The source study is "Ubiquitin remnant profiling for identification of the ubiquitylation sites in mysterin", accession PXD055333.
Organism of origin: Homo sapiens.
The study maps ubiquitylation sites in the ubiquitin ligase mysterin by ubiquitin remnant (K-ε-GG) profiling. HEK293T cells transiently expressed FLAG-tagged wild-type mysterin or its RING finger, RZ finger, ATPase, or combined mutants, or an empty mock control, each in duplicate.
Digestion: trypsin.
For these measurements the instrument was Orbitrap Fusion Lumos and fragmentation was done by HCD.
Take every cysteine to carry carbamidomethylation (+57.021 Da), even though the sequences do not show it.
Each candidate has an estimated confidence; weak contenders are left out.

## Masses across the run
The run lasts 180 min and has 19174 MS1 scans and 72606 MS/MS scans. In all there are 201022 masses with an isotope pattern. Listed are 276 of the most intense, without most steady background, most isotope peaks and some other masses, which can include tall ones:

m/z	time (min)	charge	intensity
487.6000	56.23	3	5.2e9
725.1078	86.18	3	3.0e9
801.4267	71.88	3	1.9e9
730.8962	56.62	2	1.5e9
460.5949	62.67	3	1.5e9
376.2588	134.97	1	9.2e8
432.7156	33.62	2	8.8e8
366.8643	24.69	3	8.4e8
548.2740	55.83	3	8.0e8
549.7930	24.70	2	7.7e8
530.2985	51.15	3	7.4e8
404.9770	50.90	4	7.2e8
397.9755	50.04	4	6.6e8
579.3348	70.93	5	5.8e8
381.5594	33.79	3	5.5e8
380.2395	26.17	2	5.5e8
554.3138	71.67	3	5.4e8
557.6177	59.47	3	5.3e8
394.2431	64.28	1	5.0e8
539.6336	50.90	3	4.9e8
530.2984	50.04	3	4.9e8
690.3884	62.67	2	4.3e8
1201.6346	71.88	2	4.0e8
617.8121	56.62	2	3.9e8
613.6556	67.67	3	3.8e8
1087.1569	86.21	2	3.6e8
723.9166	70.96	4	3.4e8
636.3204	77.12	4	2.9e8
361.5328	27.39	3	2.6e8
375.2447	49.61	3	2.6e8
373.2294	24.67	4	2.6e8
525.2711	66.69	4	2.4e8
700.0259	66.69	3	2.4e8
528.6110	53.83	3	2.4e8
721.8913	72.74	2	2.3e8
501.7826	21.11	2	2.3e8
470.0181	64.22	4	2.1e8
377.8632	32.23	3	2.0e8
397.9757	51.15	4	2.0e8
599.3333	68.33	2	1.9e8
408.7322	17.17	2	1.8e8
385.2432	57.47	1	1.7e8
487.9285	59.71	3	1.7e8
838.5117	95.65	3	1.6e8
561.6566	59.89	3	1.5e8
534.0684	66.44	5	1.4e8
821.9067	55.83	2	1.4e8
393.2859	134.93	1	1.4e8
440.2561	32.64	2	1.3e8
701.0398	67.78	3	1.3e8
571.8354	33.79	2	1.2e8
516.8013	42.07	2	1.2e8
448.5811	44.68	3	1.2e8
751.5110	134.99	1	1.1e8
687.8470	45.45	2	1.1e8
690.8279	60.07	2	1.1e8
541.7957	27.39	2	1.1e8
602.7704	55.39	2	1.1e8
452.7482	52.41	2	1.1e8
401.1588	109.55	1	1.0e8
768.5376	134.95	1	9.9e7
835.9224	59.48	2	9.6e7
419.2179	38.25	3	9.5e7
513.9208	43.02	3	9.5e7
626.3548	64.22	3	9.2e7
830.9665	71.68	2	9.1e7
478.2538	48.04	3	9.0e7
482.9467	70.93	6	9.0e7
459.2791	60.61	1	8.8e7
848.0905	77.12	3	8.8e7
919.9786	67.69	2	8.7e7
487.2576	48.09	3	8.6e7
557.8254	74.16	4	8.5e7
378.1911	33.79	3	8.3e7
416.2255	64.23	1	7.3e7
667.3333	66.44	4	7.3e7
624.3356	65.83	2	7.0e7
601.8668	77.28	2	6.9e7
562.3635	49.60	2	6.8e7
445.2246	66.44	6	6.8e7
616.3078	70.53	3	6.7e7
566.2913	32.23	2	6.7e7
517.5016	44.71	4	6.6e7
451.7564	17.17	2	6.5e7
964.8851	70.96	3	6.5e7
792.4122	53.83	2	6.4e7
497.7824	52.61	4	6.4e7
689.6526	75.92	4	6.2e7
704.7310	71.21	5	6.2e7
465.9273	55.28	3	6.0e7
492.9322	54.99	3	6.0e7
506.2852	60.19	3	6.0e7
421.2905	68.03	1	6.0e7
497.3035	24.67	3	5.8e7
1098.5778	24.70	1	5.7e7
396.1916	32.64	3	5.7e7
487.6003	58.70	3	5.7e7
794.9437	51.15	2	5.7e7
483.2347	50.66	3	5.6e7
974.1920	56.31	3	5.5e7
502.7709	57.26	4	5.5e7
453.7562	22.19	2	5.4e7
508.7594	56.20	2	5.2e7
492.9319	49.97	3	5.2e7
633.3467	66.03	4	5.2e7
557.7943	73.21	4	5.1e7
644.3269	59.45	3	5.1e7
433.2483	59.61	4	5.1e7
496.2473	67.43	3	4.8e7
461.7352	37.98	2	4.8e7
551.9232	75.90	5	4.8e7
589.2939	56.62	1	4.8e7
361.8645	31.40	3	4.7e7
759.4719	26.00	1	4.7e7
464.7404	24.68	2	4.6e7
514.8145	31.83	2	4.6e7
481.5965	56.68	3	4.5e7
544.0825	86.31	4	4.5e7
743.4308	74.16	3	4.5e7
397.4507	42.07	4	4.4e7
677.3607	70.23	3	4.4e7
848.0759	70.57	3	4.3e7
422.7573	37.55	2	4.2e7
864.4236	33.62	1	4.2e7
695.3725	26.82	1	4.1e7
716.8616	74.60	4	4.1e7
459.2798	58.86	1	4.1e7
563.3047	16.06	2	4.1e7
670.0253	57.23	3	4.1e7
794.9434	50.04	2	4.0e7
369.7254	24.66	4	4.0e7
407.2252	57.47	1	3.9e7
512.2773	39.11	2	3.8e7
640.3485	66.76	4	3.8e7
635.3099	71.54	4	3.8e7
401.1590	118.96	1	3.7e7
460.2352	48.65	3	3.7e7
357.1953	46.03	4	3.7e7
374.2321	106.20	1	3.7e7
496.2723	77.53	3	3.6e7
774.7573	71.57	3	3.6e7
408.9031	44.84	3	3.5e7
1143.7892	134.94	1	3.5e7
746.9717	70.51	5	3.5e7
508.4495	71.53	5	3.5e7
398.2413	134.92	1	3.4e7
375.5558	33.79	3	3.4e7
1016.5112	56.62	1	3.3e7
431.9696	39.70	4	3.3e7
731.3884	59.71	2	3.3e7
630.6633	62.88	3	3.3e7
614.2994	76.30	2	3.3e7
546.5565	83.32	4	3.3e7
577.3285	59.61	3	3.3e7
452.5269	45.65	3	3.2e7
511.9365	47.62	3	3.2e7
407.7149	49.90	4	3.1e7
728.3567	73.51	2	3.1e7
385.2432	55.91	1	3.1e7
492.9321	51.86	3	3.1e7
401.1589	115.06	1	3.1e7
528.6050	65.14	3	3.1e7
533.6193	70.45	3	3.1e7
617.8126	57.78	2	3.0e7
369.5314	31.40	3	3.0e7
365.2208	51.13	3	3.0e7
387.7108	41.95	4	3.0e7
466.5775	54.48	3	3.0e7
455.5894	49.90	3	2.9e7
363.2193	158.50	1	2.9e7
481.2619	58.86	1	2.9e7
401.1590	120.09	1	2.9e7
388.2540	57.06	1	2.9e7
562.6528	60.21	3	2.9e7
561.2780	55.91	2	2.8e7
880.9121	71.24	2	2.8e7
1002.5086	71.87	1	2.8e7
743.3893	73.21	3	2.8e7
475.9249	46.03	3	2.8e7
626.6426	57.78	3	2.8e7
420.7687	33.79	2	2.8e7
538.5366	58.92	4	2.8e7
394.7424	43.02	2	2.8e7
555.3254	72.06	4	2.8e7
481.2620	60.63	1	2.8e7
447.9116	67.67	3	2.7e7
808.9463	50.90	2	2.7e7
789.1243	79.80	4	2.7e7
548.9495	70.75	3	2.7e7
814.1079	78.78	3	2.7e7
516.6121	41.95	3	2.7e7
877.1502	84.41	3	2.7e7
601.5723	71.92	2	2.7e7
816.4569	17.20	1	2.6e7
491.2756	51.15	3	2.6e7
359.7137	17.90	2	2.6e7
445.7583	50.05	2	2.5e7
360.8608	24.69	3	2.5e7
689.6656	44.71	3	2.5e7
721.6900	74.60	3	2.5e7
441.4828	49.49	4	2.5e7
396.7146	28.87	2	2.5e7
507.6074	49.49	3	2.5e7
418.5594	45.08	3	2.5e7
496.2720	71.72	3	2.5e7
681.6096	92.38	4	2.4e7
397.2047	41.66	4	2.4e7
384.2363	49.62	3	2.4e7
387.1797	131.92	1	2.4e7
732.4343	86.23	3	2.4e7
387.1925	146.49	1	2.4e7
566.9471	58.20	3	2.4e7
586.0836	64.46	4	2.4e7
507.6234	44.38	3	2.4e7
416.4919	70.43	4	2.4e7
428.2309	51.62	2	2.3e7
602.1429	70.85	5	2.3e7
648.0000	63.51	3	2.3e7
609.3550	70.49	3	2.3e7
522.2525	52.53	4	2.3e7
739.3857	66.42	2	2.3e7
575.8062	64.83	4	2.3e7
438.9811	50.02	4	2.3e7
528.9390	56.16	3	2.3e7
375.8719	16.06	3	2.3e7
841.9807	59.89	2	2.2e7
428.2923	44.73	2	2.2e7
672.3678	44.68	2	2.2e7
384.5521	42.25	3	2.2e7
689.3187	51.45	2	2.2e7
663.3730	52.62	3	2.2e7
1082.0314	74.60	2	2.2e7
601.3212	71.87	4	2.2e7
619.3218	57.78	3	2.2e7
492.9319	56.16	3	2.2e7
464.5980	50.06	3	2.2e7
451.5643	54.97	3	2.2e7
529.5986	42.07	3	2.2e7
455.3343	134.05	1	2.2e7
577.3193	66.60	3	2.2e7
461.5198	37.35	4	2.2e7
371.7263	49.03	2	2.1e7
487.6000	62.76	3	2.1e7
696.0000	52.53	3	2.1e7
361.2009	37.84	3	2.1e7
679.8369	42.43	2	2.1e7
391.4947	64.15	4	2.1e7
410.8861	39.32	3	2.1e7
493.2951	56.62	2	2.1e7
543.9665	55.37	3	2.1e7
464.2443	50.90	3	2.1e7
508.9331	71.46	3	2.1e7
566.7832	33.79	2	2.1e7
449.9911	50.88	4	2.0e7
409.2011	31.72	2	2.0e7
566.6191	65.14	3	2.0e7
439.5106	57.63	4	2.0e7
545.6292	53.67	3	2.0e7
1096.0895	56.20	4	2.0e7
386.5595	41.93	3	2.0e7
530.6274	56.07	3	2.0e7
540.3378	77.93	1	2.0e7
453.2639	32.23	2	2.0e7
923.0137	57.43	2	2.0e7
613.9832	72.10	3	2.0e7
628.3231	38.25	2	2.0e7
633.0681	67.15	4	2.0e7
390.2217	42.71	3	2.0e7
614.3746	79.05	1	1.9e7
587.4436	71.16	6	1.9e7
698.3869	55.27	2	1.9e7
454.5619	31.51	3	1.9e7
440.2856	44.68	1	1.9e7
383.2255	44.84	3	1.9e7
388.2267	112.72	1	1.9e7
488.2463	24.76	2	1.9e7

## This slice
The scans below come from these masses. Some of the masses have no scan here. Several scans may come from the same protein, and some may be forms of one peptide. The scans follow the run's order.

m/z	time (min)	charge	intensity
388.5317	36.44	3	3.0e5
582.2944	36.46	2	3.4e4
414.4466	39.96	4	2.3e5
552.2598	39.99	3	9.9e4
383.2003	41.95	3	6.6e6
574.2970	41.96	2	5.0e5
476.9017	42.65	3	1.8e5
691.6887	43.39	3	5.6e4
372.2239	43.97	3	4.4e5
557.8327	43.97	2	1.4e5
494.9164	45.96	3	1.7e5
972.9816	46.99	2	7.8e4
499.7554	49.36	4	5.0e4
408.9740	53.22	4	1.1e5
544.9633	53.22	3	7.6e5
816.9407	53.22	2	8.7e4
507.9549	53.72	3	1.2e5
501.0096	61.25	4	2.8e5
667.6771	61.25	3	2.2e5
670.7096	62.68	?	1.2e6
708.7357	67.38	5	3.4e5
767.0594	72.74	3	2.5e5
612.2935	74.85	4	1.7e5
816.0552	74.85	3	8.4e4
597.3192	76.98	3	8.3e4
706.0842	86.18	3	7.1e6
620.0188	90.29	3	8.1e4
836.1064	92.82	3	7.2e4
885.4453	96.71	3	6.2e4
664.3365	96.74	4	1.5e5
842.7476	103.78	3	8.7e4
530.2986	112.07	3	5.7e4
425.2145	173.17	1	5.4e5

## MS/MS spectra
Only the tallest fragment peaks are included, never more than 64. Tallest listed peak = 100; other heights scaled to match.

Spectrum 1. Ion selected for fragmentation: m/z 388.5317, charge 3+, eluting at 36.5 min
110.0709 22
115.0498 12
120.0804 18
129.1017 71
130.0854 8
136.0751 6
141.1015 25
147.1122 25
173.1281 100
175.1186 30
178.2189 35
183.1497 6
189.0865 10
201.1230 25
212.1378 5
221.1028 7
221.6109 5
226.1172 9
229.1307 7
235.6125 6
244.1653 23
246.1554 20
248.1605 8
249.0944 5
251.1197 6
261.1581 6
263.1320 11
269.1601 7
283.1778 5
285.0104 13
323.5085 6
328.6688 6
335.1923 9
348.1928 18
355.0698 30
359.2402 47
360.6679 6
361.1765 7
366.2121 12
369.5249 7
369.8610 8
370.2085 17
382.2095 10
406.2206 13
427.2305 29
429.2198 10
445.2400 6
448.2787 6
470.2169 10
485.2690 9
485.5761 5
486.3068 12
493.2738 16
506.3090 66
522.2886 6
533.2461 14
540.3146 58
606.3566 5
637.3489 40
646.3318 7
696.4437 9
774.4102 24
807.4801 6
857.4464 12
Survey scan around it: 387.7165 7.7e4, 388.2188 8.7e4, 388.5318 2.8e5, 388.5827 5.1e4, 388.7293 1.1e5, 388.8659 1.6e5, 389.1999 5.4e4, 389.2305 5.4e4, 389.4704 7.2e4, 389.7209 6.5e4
Marked peaks:
110.07	imm. H
120.08	imm. F
175.12	y1
229.13	y2-NH3
246.16	y2
359.24	y3
506.31	y4
637.35	y5
774.41	y6
857.45	y7-CH4SO
First choice: K(gg)M(ox)HMFIAR (confident, 99%)
From: Zinc finger ZZ-type and EF-hand domain-containing protein 1 (ZZEF1, O43149)

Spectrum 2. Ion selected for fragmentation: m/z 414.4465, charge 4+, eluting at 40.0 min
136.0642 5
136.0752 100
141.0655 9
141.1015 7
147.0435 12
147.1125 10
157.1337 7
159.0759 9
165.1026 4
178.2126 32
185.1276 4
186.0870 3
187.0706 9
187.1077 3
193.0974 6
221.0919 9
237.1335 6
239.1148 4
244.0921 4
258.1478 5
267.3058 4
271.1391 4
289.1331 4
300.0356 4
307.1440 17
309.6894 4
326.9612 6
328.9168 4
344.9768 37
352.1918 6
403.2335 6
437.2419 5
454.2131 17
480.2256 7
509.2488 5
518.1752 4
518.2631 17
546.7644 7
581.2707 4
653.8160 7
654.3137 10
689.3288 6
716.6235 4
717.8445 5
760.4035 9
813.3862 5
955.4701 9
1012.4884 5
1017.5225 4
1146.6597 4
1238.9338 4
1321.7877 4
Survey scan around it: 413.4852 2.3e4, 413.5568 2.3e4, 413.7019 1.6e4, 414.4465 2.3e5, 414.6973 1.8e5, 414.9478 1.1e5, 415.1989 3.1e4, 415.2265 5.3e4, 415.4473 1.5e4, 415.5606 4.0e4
Marked peaks:
136.08	imm. Y
147.11	y1
193.10	a2
221.09	b2
244.09	internal GAD
289.13	y2-H2O
307.14	y2
454.21	y3
717.84	y11++
1012.49	y7
First choice: YGADVHTQSK(gg)FCK (probable, 90%)
From: GA-binding protein subunit beta-1 (GABPB1, Q06547)

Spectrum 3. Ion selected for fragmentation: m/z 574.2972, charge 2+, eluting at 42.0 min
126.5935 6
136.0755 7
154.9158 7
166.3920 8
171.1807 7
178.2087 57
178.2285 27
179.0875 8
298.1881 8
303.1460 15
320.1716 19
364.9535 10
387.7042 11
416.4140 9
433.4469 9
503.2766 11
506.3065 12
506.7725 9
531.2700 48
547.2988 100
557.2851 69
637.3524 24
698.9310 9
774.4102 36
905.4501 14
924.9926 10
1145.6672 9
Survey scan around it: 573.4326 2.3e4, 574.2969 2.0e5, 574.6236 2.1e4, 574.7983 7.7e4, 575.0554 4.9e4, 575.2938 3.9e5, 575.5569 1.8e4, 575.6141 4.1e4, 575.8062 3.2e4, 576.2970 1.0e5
Relative to scan 1, the neutral mass is about 15.99 Da lighter. The peaks in common include that scan's y4, y5 and y6.
Marked peaks:
387.70	y6++
506.31	y4
637.35	y5
774.41	y6
905.45	y7
First choice: K(gg)MHMFIAR (confident, 99%)
From: Zinc finger ZZ-type and EF-hand domain-containing protein 1 (ZZEF1, O43149)

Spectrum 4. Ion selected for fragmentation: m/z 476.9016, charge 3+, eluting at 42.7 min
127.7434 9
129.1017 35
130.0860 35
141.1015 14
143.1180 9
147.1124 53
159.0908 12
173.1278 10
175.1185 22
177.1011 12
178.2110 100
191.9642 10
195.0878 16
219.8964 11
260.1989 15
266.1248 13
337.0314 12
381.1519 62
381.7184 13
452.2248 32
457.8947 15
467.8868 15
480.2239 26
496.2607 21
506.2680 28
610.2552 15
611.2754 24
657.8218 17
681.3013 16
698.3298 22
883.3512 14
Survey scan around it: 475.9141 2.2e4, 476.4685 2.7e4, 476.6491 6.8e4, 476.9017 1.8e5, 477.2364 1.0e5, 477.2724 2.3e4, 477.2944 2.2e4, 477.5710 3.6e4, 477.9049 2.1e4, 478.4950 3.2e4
Marked peaks:
129.10	y1-H2O
130.09	y1-NH3
147.11	y1
195.09	b2
260.20	y2
266.12	b3
381.15	b4
452.22	a5
480.22	b5
First choice: HGADVNAK(gg)DM(ox)LK (confident, 99%)
From: GA-binding protein subunit beta-1 (GABPB1, Q06547)

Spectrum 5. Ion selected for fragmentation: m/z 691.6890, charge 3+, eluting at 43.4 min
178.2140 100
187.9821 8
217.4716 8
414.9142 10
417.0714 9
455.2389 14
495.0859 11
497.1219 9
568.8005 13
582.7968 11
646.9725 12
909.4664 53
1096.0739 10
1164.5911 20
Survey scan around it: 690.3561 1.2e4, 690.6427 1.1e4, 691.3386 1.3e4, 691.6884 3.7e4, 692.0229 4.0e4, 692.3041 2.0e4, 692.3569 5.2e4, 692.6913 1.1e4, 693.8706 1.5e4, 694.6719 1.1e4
Marked peaks:
455.24	y9++
582.80	b9++
909.47	y9
1164.59	b9
First choice: KGVHQK(gg)EGWPSSAYGVTK (unlikely, 30%); alternatively K(gg)GVHQKEGWPSSAYGVTK (unlikely, 25%)
Same sequence; the site is what is uncertain.
From: Carbonyl reductase [NADPH] 1 (CBR1, P16152), if the peptide is right

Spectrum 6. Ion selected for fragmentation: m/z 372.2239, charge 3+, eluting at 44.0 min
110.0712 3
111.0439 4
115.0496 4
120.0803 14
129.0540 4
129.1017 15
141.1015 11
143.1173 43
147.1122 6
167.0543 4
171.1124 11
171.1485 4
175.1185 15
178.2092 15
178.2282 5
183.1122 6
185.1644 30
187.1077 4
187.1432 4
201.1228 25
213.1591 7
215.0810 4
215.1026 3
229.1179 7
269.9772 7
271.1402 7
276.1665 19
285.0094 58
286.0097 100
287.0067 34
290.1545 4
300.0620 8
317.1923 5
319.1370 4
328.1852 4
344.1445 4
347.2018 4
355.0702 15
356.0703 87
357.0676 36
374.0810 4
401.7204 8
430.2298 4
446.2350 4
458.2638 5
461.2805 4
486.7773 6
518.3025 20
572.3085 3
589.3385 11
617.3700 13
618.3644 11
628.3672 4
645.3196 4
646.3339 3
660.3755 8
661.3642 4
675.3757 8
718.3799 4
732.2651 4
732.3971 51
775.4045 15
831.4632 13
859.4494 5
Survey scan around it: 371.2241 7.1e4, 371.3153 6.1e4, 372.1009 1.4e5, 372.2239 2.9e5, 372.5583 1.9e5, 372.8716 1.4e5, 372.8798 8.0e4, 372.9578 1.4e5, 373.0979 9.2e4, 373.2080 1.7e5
Marked peaks:
143.12	a2
171.11	b2
175.12	y1
276.17	y2
328.19	internal IVD
518.30	y3
617.37	y4
732.40	y5
831.46	y6
First choice: AVIVDVK(gg)TR (confident, 99%)
From: Zinc finger ZZ-type and EF-hand domain-containing protein 1 (ZZEF1, O43149)

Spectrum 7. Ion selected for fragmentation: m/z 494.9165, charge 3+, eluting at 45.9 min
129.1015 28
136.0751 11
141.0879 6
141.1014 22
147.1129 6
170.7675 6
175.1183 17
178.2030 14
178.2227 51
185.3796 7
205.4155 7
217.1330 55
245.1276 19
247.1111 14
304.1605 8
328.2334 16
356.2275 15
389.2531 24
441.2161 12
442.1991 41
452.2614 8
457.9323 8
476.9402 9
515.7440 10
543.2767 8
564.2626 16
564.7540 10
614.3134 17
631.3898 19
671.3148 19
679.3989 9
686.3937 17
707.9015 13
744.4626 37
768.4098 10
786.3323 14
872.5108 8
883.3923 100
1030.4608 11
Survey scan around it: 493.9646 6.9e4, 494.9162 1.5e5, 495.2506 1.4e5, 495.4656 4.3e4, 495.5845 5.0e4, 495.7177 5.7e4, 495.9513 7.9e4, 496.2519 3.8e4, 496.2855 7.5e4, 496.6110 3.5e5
Marked peaks:
175.12	y1
304.16	y2
328.23	a2
356.23	b2
441.22	y3
442.20	y7++
564.26	y9++
671.31	y5
679.40	b5-H2O
786.33	y6
883.39	y7
1030.46	y8
First choice: K(gg)LPFPDETHER (confident, 99%)
From: GPI-anchor transamidase component GPAA1 (GPAA1, O43292)

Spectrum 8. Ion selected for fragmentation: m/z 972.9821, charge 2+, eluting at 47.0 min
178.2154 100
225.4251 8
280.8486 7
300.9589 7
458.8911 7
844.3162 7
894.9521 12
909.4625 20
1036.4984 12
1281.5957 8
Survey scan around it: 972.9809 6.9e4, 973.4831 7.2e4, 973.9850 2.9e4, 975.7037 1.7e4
Marked peaks:
894.95	y15++
909.46	y9
1036.50	b8
1281.60	y12
First choice: GVHQK(gg)EGWPSSAYGVTK (possible, 60%)
From: Carbonyl reductase [NADPH] 1 (CBR1, P16152), if the peptide is right

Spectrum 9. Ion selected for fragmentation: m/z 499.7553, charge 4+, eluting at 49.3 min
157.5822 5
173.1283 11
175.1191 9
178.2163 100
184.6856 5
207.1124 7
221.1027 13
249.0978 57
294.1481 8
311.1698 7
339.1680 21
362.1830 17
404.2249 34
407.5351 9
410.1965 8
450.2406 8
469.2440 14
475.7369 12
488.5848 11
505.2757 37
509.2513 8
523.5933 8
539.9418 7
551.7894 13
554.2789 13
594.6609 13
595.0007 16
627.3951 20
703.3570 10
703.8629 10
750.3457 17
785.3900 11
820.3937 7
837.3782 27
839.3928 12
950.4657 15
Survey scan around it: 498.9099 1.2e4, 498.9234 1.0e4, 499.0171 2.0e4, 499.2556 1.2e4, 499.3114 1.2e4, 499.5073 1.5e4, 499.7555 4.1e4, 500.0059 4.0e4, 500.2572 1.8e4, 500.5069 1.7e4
Marked peaks:
175.12	y1
221.10	a2
249.10	b2
362.18	b3
404.22	y4
505.28	y5
First choice: (pyro)-QHIPYREDK(gg)NLTGTAR (probable, 90%)
From: Casein kinase I isoform alpha (CSNK1A1, P48729)

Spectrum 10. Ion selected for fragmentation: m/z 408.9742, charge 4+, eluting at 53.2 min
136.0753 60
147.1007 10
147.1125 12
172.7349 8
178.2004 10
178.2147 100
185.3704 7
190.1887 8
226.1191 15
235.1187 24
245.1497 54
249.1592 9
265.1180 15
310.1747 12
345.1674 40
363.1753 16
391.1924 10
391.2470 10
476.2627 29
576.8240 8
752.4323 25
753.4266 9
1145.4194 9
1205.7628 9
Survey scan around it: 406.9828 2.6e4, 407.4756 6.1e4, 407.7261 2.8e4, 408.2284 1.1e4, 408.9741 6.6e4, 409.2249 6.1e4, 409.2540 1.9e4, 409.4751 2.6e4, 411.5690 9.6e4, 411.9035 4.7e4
Marked peaks:
136.08	imm. Y
147.11	y1
226.12	internal PQ
235.12	b2
310.17	y2
345.17	b3-H2O
363.18	b3
476.26	b4
752.43	y5
First choice: HPQLLYESK(gg)LYK (confident, 99%)
From: Casein kinase I isoform alpha (CSNK1A1, P48729)

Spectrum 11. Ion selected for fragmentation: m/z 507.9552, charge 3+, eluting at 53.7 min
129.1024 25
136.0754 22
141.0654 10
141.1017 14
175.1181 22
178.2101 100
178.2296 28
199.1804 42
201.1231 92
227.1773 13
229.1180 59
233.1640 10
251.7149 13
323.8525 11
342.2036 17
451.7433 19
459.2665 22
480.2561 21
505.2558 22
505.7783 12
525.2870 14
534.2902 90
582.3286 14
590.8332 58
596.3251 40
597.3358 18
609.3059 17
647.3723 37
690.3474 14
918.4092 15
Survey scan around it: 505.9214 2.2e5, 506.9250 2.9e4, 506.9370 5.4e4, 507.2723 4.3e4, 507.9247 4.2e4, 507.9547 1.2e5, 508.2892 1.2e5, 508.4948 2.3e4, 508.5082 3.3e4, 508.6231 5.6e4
Marked peaks:
175.12	y1
199.18	internal LL-CO
201.12	a2
227.18	internal LL
229.12	b2
342.20	b3
459.27	y4
505.78	y8++
525.29	y9-H2O++
534.29	y9++
590.83	y10++
596.33	y5
647.37	y11++
First choice: DLLIGTAK(gg)HGLNR (confident, 99%)
From: Chromodomain-helicase-DNA-binding protein 6 (CHD6, Q8TD26)

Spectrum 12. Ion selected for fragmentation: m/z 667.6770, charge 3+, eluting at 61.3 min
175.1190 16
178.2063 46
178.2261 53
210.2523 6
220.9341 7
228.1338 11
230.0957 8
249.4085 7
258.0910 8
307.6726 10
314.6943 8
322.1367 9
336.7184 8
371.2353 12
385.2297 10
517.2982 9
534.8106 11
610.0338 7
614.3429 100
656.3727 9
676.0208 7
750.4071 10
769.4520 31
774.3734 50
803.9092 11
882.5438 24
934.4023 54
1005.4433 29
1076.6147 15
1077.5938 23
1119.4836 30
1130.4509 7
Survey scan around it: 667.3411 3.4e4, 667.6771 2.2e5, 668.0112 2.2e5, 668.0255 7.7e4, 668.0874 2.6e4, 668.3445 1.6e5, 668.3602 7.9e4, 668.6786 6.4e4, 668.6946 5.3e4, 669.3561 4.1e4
Marked peaks:
175.12	y1
228.13	internal LN
230.10	internal CP-CO
258.09	internal CP
307.67	y5++
385.23	b6++
614.34	y5
656.37	b5
769.45	b6
774.37	y6
882.54	b7
934.40	y7
1005.44	y8
1119.48	y9
First choice: K(gg)GDKILLNACCPGWVR (possible, 55%); alternatively KGDK(gg)ILLNACCPGWVR (possible, 40%)
Same sequence; the site is what is uncertain.
From: Carbonyl reductase [NADPH] 1 (CBR1, P16152)

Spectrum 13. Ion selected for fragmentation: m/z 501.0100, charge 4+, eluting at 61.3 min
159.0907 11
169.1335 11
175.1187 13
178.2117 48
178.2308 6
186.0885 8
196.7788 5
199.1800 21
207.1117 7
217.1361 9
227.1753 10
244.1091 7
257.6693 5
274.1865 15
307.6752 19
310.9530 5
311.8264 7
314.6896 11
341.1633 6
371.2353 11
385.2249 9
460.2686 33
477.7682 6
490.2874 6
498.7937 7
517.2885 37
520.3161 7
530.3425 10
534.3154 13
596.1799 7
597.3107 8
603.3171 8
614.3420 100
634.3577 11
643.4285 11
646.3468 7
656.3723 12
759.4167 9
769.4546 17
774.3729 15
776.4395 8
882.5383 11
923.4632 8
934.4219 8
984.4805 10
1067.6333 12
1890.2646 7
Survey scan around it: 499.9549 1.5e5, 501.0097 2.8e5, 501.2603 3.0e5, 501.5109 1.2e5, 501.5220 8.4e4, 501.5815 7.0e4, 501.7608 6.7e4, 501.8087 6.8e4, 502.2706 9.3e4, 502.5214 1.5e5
Marked peaks:
159.09	imm. W
175.12	y1
186.09	internal NA
199.18	internal IL-CO
227.18	internal IL
244.11	internal GW
274.19	y2
307.68	y5++
341.16	internal PGW
385.22	b6++
460.27	y3
490.29	b8-NH3++
498.79	b8++
517.29	y4
534.32	b9++
597.31	y5-NH3
614.34	y5
656.37	b5
769.45	b6
774.37	y6
882.54	b7
1067.63	b9
First choice: KGDK(gg)ILLNACCPGWVR (likely, 70%); alternatively K(gg)GDKILLNACCPGWVR (unlikely, 30%)
Same sequence; the site is what is uncertain.
From: Carbonyl reductase [NADPH] 1 (CBR1, P16152)

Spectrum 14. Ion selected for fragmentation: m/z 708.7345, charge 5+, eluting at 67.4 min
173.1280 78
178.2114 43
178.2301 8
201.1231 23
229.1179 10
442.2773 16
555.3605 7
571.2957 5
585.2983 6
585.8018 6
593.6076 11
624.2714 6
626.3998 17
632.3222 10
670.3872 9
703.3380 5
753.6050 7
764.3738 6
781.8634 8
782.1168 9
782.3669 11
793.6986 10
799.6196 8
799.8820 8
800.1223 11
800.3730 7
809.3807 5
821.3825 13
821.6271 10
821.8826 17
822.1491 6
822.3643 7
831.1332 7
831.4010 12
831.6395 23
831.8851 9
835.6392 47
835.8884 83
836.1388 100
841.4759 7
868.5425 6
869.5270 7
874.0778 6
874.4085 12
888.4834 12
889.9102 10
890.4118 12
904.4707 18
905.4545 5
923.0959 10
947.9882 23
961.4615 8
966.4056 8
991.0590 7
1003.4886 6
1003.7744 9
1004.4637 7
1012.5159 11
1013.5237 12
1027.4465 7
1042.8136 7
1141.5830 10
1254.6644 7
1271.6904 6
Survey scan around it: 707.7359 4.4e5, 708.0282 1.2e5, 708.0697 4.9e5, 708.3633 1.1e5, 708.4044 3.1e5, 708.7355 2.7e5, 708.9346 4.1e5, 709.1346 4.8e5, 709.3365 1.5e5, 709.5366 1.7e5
Marked peaks:
173.13	a2
201.12	b2
585.30	y12++
585.80	y12++ isotope
593.61	y18+++
821.38	y17++
821.88	y17++ isotope
831.89	b14++
874.08	y24+++
874.41	y24+++ isotope
888.48	y9
889.91	y18++
890.41	y18++ isotope
923.10	y25+++
First choice: SLGSADELFK(gg)HYEAVHDAGNDSGHGGESNLALK (probable, 90%)
From: Early endosome antigen 1 (EEA1, Q15075)

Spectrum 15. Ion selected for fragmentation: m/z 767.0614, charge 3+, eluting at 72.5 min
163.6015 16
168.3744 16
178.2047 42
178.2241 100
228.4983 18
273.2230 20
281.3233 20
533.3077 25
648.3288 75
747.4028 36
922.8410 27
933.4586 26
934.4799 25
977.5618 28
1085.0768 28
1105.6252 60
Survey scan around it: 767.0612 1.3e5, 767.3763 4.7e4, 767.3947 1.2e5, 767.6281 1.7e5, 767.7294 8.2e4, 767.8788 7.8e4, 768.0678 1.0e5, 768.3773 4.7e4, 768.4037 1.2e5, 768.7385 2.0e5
Marked peaks: none made
First choice: unidentified

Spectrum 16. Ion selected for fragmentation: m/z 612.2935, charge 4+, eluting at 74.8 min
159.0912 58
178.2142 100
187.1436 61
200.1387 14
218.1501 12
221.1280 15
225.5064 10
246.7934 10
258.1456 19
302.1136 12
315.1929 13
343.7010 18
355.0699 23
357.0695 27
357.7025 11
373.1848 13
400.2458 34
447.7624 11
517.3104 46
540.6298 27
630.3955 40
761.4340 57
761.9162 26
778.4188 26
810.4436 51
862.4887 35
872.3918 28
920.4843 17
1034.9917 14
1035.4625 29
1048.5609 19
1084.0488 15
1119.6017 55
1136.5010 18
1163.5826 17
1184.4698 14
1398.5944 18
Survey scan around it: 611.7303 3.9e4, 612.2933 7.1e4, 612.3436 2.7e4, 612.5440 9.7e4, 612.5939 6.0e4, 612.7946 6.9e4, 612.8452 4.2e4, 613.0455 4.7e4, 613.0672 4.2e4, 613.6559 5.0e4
Marked peaks:
159.09	imm. W
187.14	a2
258.15	y2-NH3
302.11	internal DW
517.31	y3
630.40	y4
761.43	y5
862.49	y6
872.39	b7
1035.46	b8
1048.56	y7
1136.50	b9
1163.58	y8
1398.59	b11
First choice: TLNHQYDYTFDWTMLK(gg)QK (confident, 99%)
From: Casein kinase I isoform alpha (CSNK1A1, P48729) (or a close relative)

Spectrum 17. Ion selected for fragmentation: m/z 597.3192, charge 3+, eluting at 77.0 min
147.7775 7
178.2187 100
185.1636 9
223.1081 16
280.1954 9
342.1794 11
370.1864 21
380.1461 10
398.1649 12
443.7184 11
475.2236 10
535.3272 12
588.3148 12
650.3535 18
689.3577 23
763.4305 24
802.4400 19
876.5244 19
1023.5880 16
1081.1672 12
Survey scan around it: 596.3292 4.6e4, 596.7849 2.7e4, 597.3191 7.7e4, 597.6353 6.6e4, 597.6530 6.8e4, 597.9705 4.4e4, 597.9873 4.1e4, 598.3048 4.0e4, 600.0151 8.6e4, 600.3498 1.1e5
Marked peaks:
535.33	y5
650.35	y6
763.43	y7
876.52	y8
1023.59	y9
First choice: HCNK(gg)LFLIDFGLAK (probable, 90%)
From: Casein kinase I isoform alpha (CSNK1A1, P48729) (or a close relative)

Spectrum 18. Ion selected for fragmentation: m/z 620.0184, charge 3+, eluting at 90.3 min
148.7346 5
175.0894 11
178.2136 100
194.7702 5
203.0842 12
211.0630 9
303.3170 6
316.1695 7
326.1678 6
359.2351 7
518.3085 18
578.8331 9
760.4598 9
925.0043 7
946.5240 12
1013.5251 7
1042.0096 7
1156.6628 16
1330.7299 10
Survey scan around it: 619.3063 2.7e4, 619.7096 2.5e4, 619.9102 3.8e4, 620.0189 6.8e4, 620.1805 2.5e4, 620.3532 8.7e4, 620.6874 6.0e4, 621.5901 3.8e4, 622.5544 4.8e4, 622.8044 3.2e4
Marked peaks:
175.09	a2
203.08	b2
316.17	b3
518.31	y4
578.83	y8++
946.52	y6
1156.66	y8
1330.73	y10
First choice: MALVLSSPLWK(gg)PVFR (confident, 99%)
From: Zinc finger ZZ-type and EF-hand domain-containing protein 1 (ZZEF1, O43149)

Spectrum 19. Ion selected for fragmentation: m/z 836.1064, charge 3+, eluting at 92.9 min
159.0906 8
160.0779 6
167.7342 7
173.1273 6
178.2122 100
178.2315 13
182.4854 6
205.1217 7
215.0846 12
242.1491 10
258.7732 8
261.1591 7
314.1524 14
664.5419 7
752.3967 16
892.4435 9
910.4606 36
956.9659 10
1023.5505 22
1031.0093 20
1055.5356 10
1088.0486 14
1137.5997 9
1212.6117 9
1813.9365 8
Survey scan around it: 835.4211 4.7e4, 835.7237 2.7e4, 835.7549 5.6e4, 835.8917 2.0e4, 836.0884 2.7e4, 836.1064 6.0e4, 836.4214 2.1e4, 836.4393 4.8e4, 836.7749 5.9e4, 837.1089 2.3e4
Marked peaks:
242.15	b3
752.40	y5
892.44	y7-H2O
910.46	y7
1023.55	y8
1055.54	b10
First choice: VAALENQISEVSELLGTYEK(gg)AK (possible, 55%); alternatively VAALENQISEVSELLGTYEKAK(gg) (unlikely, 5%)
Same sequence; the site is what is uncertain.
From: GRIP and coiled-coil domain-containing protein 1 (GCC1, Q96CN9), if the peptide is right

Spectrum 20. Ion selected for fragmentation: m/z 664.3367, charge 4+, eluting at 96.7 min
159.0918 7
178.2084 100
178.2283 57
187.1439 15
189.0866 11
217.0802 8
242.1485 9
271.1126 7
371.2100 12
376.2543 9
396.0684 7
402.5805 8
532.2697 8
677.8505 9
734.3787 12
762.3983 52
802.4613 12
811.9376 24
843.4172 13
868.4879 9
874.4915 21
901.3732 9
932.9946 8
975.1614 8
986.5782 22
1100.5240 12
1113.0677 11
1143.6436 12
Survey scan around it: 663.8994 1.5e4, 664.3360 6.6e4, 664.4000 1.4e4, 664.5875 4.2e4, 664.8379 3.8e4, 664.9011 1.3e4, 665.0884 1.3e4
Marked peaks:
189.09	a2
217.08	b2
532.27	b5
734.38	y5
762.40	y12++
811.94	y13++
868.49	y14++
901.37	b8-H2O
932.99	y15++
First choice: SETITEEELVGLMNKFVEDTK(gg)K (likely, 70%); alternatively SETITEEELVGLMNK(gg)FVEDTKK (unlikely, 15%); alternatively SETITEEELVGLMNKFVEDTKK(gg) (unlikely, 10%)
Same sequence; the site is what is uncertain.
From: Carbonyl reductase [NADPH] 1 (CBR1, P16152)

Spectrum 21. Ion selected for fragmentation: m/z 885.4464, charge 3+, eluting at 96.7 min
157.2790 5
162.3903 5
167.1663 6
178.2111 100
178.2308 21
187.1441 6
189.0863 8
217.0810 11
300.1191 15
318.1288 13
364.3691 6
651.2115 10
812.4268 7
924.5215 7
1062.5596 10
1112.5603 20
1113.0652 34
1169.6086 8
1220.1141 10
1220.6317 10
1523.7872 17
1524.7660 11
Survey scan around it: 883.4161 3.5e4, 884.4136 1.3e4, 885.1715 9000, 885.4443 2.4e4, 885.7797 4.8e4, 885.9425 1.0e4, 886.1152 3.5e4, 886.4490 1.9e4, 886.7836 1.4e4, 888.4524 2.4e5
Marked peaks:
189.09	a2
217.08	b2
300.12	b3-H2O
318.13	b3
1112.56	y18++
1113.07	y18++ isotope
1523.79	y12
First choice: SETITEEELVGLMNKFVEDTK(gg)K (unlikely, 35%); alternatively SETITEEELVGLMNK(gg)FVEDTKK (unlikely, 20%)
Same sequence; the site is what is uncertain.
From: Carbonyl reductase [NADPH] 1 (CBR1, P16152), if the peptide is right

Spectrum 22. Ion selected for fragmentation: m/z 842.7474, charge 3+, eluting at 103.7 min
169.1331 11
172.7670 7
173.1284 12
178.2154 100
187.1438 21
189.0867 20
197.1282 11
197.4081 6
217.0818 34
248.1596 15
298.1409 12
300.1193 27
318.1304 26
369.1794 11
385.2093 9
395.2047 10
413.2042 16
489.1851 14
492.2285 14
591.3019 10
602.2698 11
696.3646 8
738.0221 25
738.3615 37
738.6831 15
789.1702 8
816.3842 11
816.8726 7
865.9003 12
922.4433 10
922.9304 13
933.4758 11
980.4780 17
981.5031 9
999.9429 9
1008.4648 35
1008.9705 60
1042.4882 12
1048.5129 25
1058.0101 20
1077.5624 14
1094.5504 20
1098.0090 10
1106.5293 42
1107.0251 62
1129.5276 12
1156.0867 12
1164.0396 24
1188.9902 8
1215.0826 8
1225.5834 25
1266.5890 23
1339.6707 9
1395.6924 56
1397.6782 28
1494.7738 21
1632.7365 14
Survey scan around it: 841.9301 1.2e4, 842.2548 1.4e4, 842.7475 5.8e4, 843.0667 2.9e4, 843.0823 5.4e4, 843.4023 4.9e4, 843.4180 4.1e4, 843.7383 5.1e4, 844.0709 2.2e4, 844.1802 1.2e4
Marked peaks:
189.09	a2
217.08	b2
248.16	y2
300.12	b3-H2O
318.13	b3
413.20	b4-H2O
489.19	internal TEEE
492.23	y4
591.30	y5
738.36	y6
933.48	y15++
1048.51	y17++
1094.55	y8
1225.58	y9
1395.69	y11
1494.77	y12
First choice: SETITEEELVGLMNK(gg)FVEDTK (confident, 99%)
From: Carbonyl reductase [NADPH] 1 (CBR1, P16152)

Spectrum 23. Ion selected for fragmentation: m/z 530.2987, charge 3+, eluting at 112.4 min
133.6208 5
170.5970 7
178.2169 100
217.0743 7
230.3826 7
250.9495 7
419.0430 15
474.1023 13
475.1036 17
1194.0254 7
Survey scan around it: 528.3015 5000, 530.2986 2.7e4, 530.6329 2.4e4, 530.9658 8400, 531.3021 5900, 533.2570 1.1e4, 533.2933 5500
Marked peaks: none made
First choice: not identified

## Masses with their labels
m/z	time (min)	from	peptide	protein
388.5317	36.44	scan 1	K(gg)M(ox)HMFIAR	ZZEF1
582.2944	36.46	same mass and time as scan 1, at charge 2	K(gg)M(ox)HMFIAR	ZZEF1
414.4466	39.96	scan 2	YGADVHTQSK(gg)FCK	GABPB1
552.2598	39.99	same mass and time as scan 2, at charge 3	YGADVHTQSK(gg)FCK	GABPB1
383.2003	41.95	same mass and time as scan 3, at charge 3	K(gg)MHMFIAR	ZZEF1
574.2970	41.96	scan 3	K(gg)MHMFIAR	ZZEF1
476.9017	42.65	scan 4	HGADVNAK(gg)DM(ox)LK	GABPB1
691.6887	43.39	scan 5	KGVHQK(gg)EGWPSSAYGVTK (only a guess)	CBR1, if the peptide is right
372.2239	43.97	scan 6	AVIVDVK(gg)TR	ZZEF1
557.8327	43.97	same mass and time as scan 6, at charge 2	AVIVDVK(gg)TR	ZZEF1
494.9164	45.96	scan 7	K(gg)LPFPDETHER	GPAA1
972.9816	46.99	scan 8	GVHQK(gg)EGWPSSAYGVTK (uncertain)	CBR1, if the peptide is right
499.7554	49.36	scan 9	(pyro)-QHIPYREDK(gg)NLTGTAR	CSNK1A1
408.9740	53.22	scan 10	HPQLLYESK(gg)LYK	CSNK1A1
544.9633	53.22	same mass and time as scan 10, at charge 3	HPQLLYESK(gg)LYK	CSNK1A1
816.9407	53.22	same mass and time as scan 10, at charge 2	HPQLLYESK(gg)LYK	CSNK1A1
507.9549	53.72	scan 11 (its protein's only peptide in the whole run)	DLLIGTAK(gg)HGLNR	CHD6 (rests on one peptide)
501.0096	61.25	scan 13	KGDK(gg)ILLNACCPGWVR (site uncertain)	CBR1
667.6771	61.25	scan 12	K(gg)GDKILLNACCPGWVR (site uncertain)	CBR1
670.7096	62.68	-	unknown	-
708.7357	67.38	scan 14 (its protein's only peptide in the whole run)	SLGSADELFK(gg)HYEAVHDAGNDSGHGGESNLALK	EEA1 (rests on one peptide)
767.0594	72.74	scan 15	unknown	-
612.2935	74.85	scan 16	TLNHQYDYTFDWTMLK(gg)QK	CSNK1A1 (or a close relative)
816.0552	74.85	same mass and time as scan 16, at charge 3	TLNHQYDYTFDWTMLK(gg)QK	CSNK1A1 (or a close relative)
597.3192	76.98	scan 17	HCNK(gg)LFLIDFGLAK	CSNK1A1 (or a close relative)
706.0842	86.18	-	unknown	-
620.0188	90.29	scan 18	MALVLSSPLWK(gg)PVFR	ZZEF1
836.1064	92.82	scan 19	VAALENQISEVSELLGTYEK(gg)AK (uncertain)	GCC1, if the peptide is right
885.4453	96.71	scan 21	SETITEEELVGLMNKFVEDTK(gg)K (only a guess)	CBR1, if the peptide is right
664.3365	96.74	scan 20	SETITEEELVGLMNKFVEDTK(gg)K (site uncertain)	CBR1
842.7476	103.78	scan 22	SETITEEELVGLMNK(gg)FVEDTK	CBR1
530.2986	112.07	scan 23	unknown	-
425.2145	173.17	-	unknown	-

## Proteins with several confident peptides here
- Scans 1, 3, 6 and 18: 3 peptides of Zinc finger ZZ-type and EF-hand domain-containing protein 1 (ZZEF1, O43149). These scans cover residues 1241-1255, 1765-1772 and 2285-2293 of its 2961 residues.
- Scans 2 and 4: 2 peptides of GA-binding protein subunit beta-1 (GABPB1, Q06547). These scans cover residues 93-104 and 126-138 of its 395 residues.
- Scans 9, 10, 16 and 17: 4 peptides of Casein kinase I isoform alpha (CSNK1A1, P48729). These scans cover residues 54-65, 149-162, 171-186 and 287-304 of its 337 residues. 2 of the peptides could also come from a close relative.
- Scans 12, 13, 20 and 22: 3 peptides of Carbonyl reductase [NADPH] 1 (CBR1, P16152). These scans cover residues 160-181 and 217-232 of its 277 residues. Scans 5, 8 and 21 may belong here too.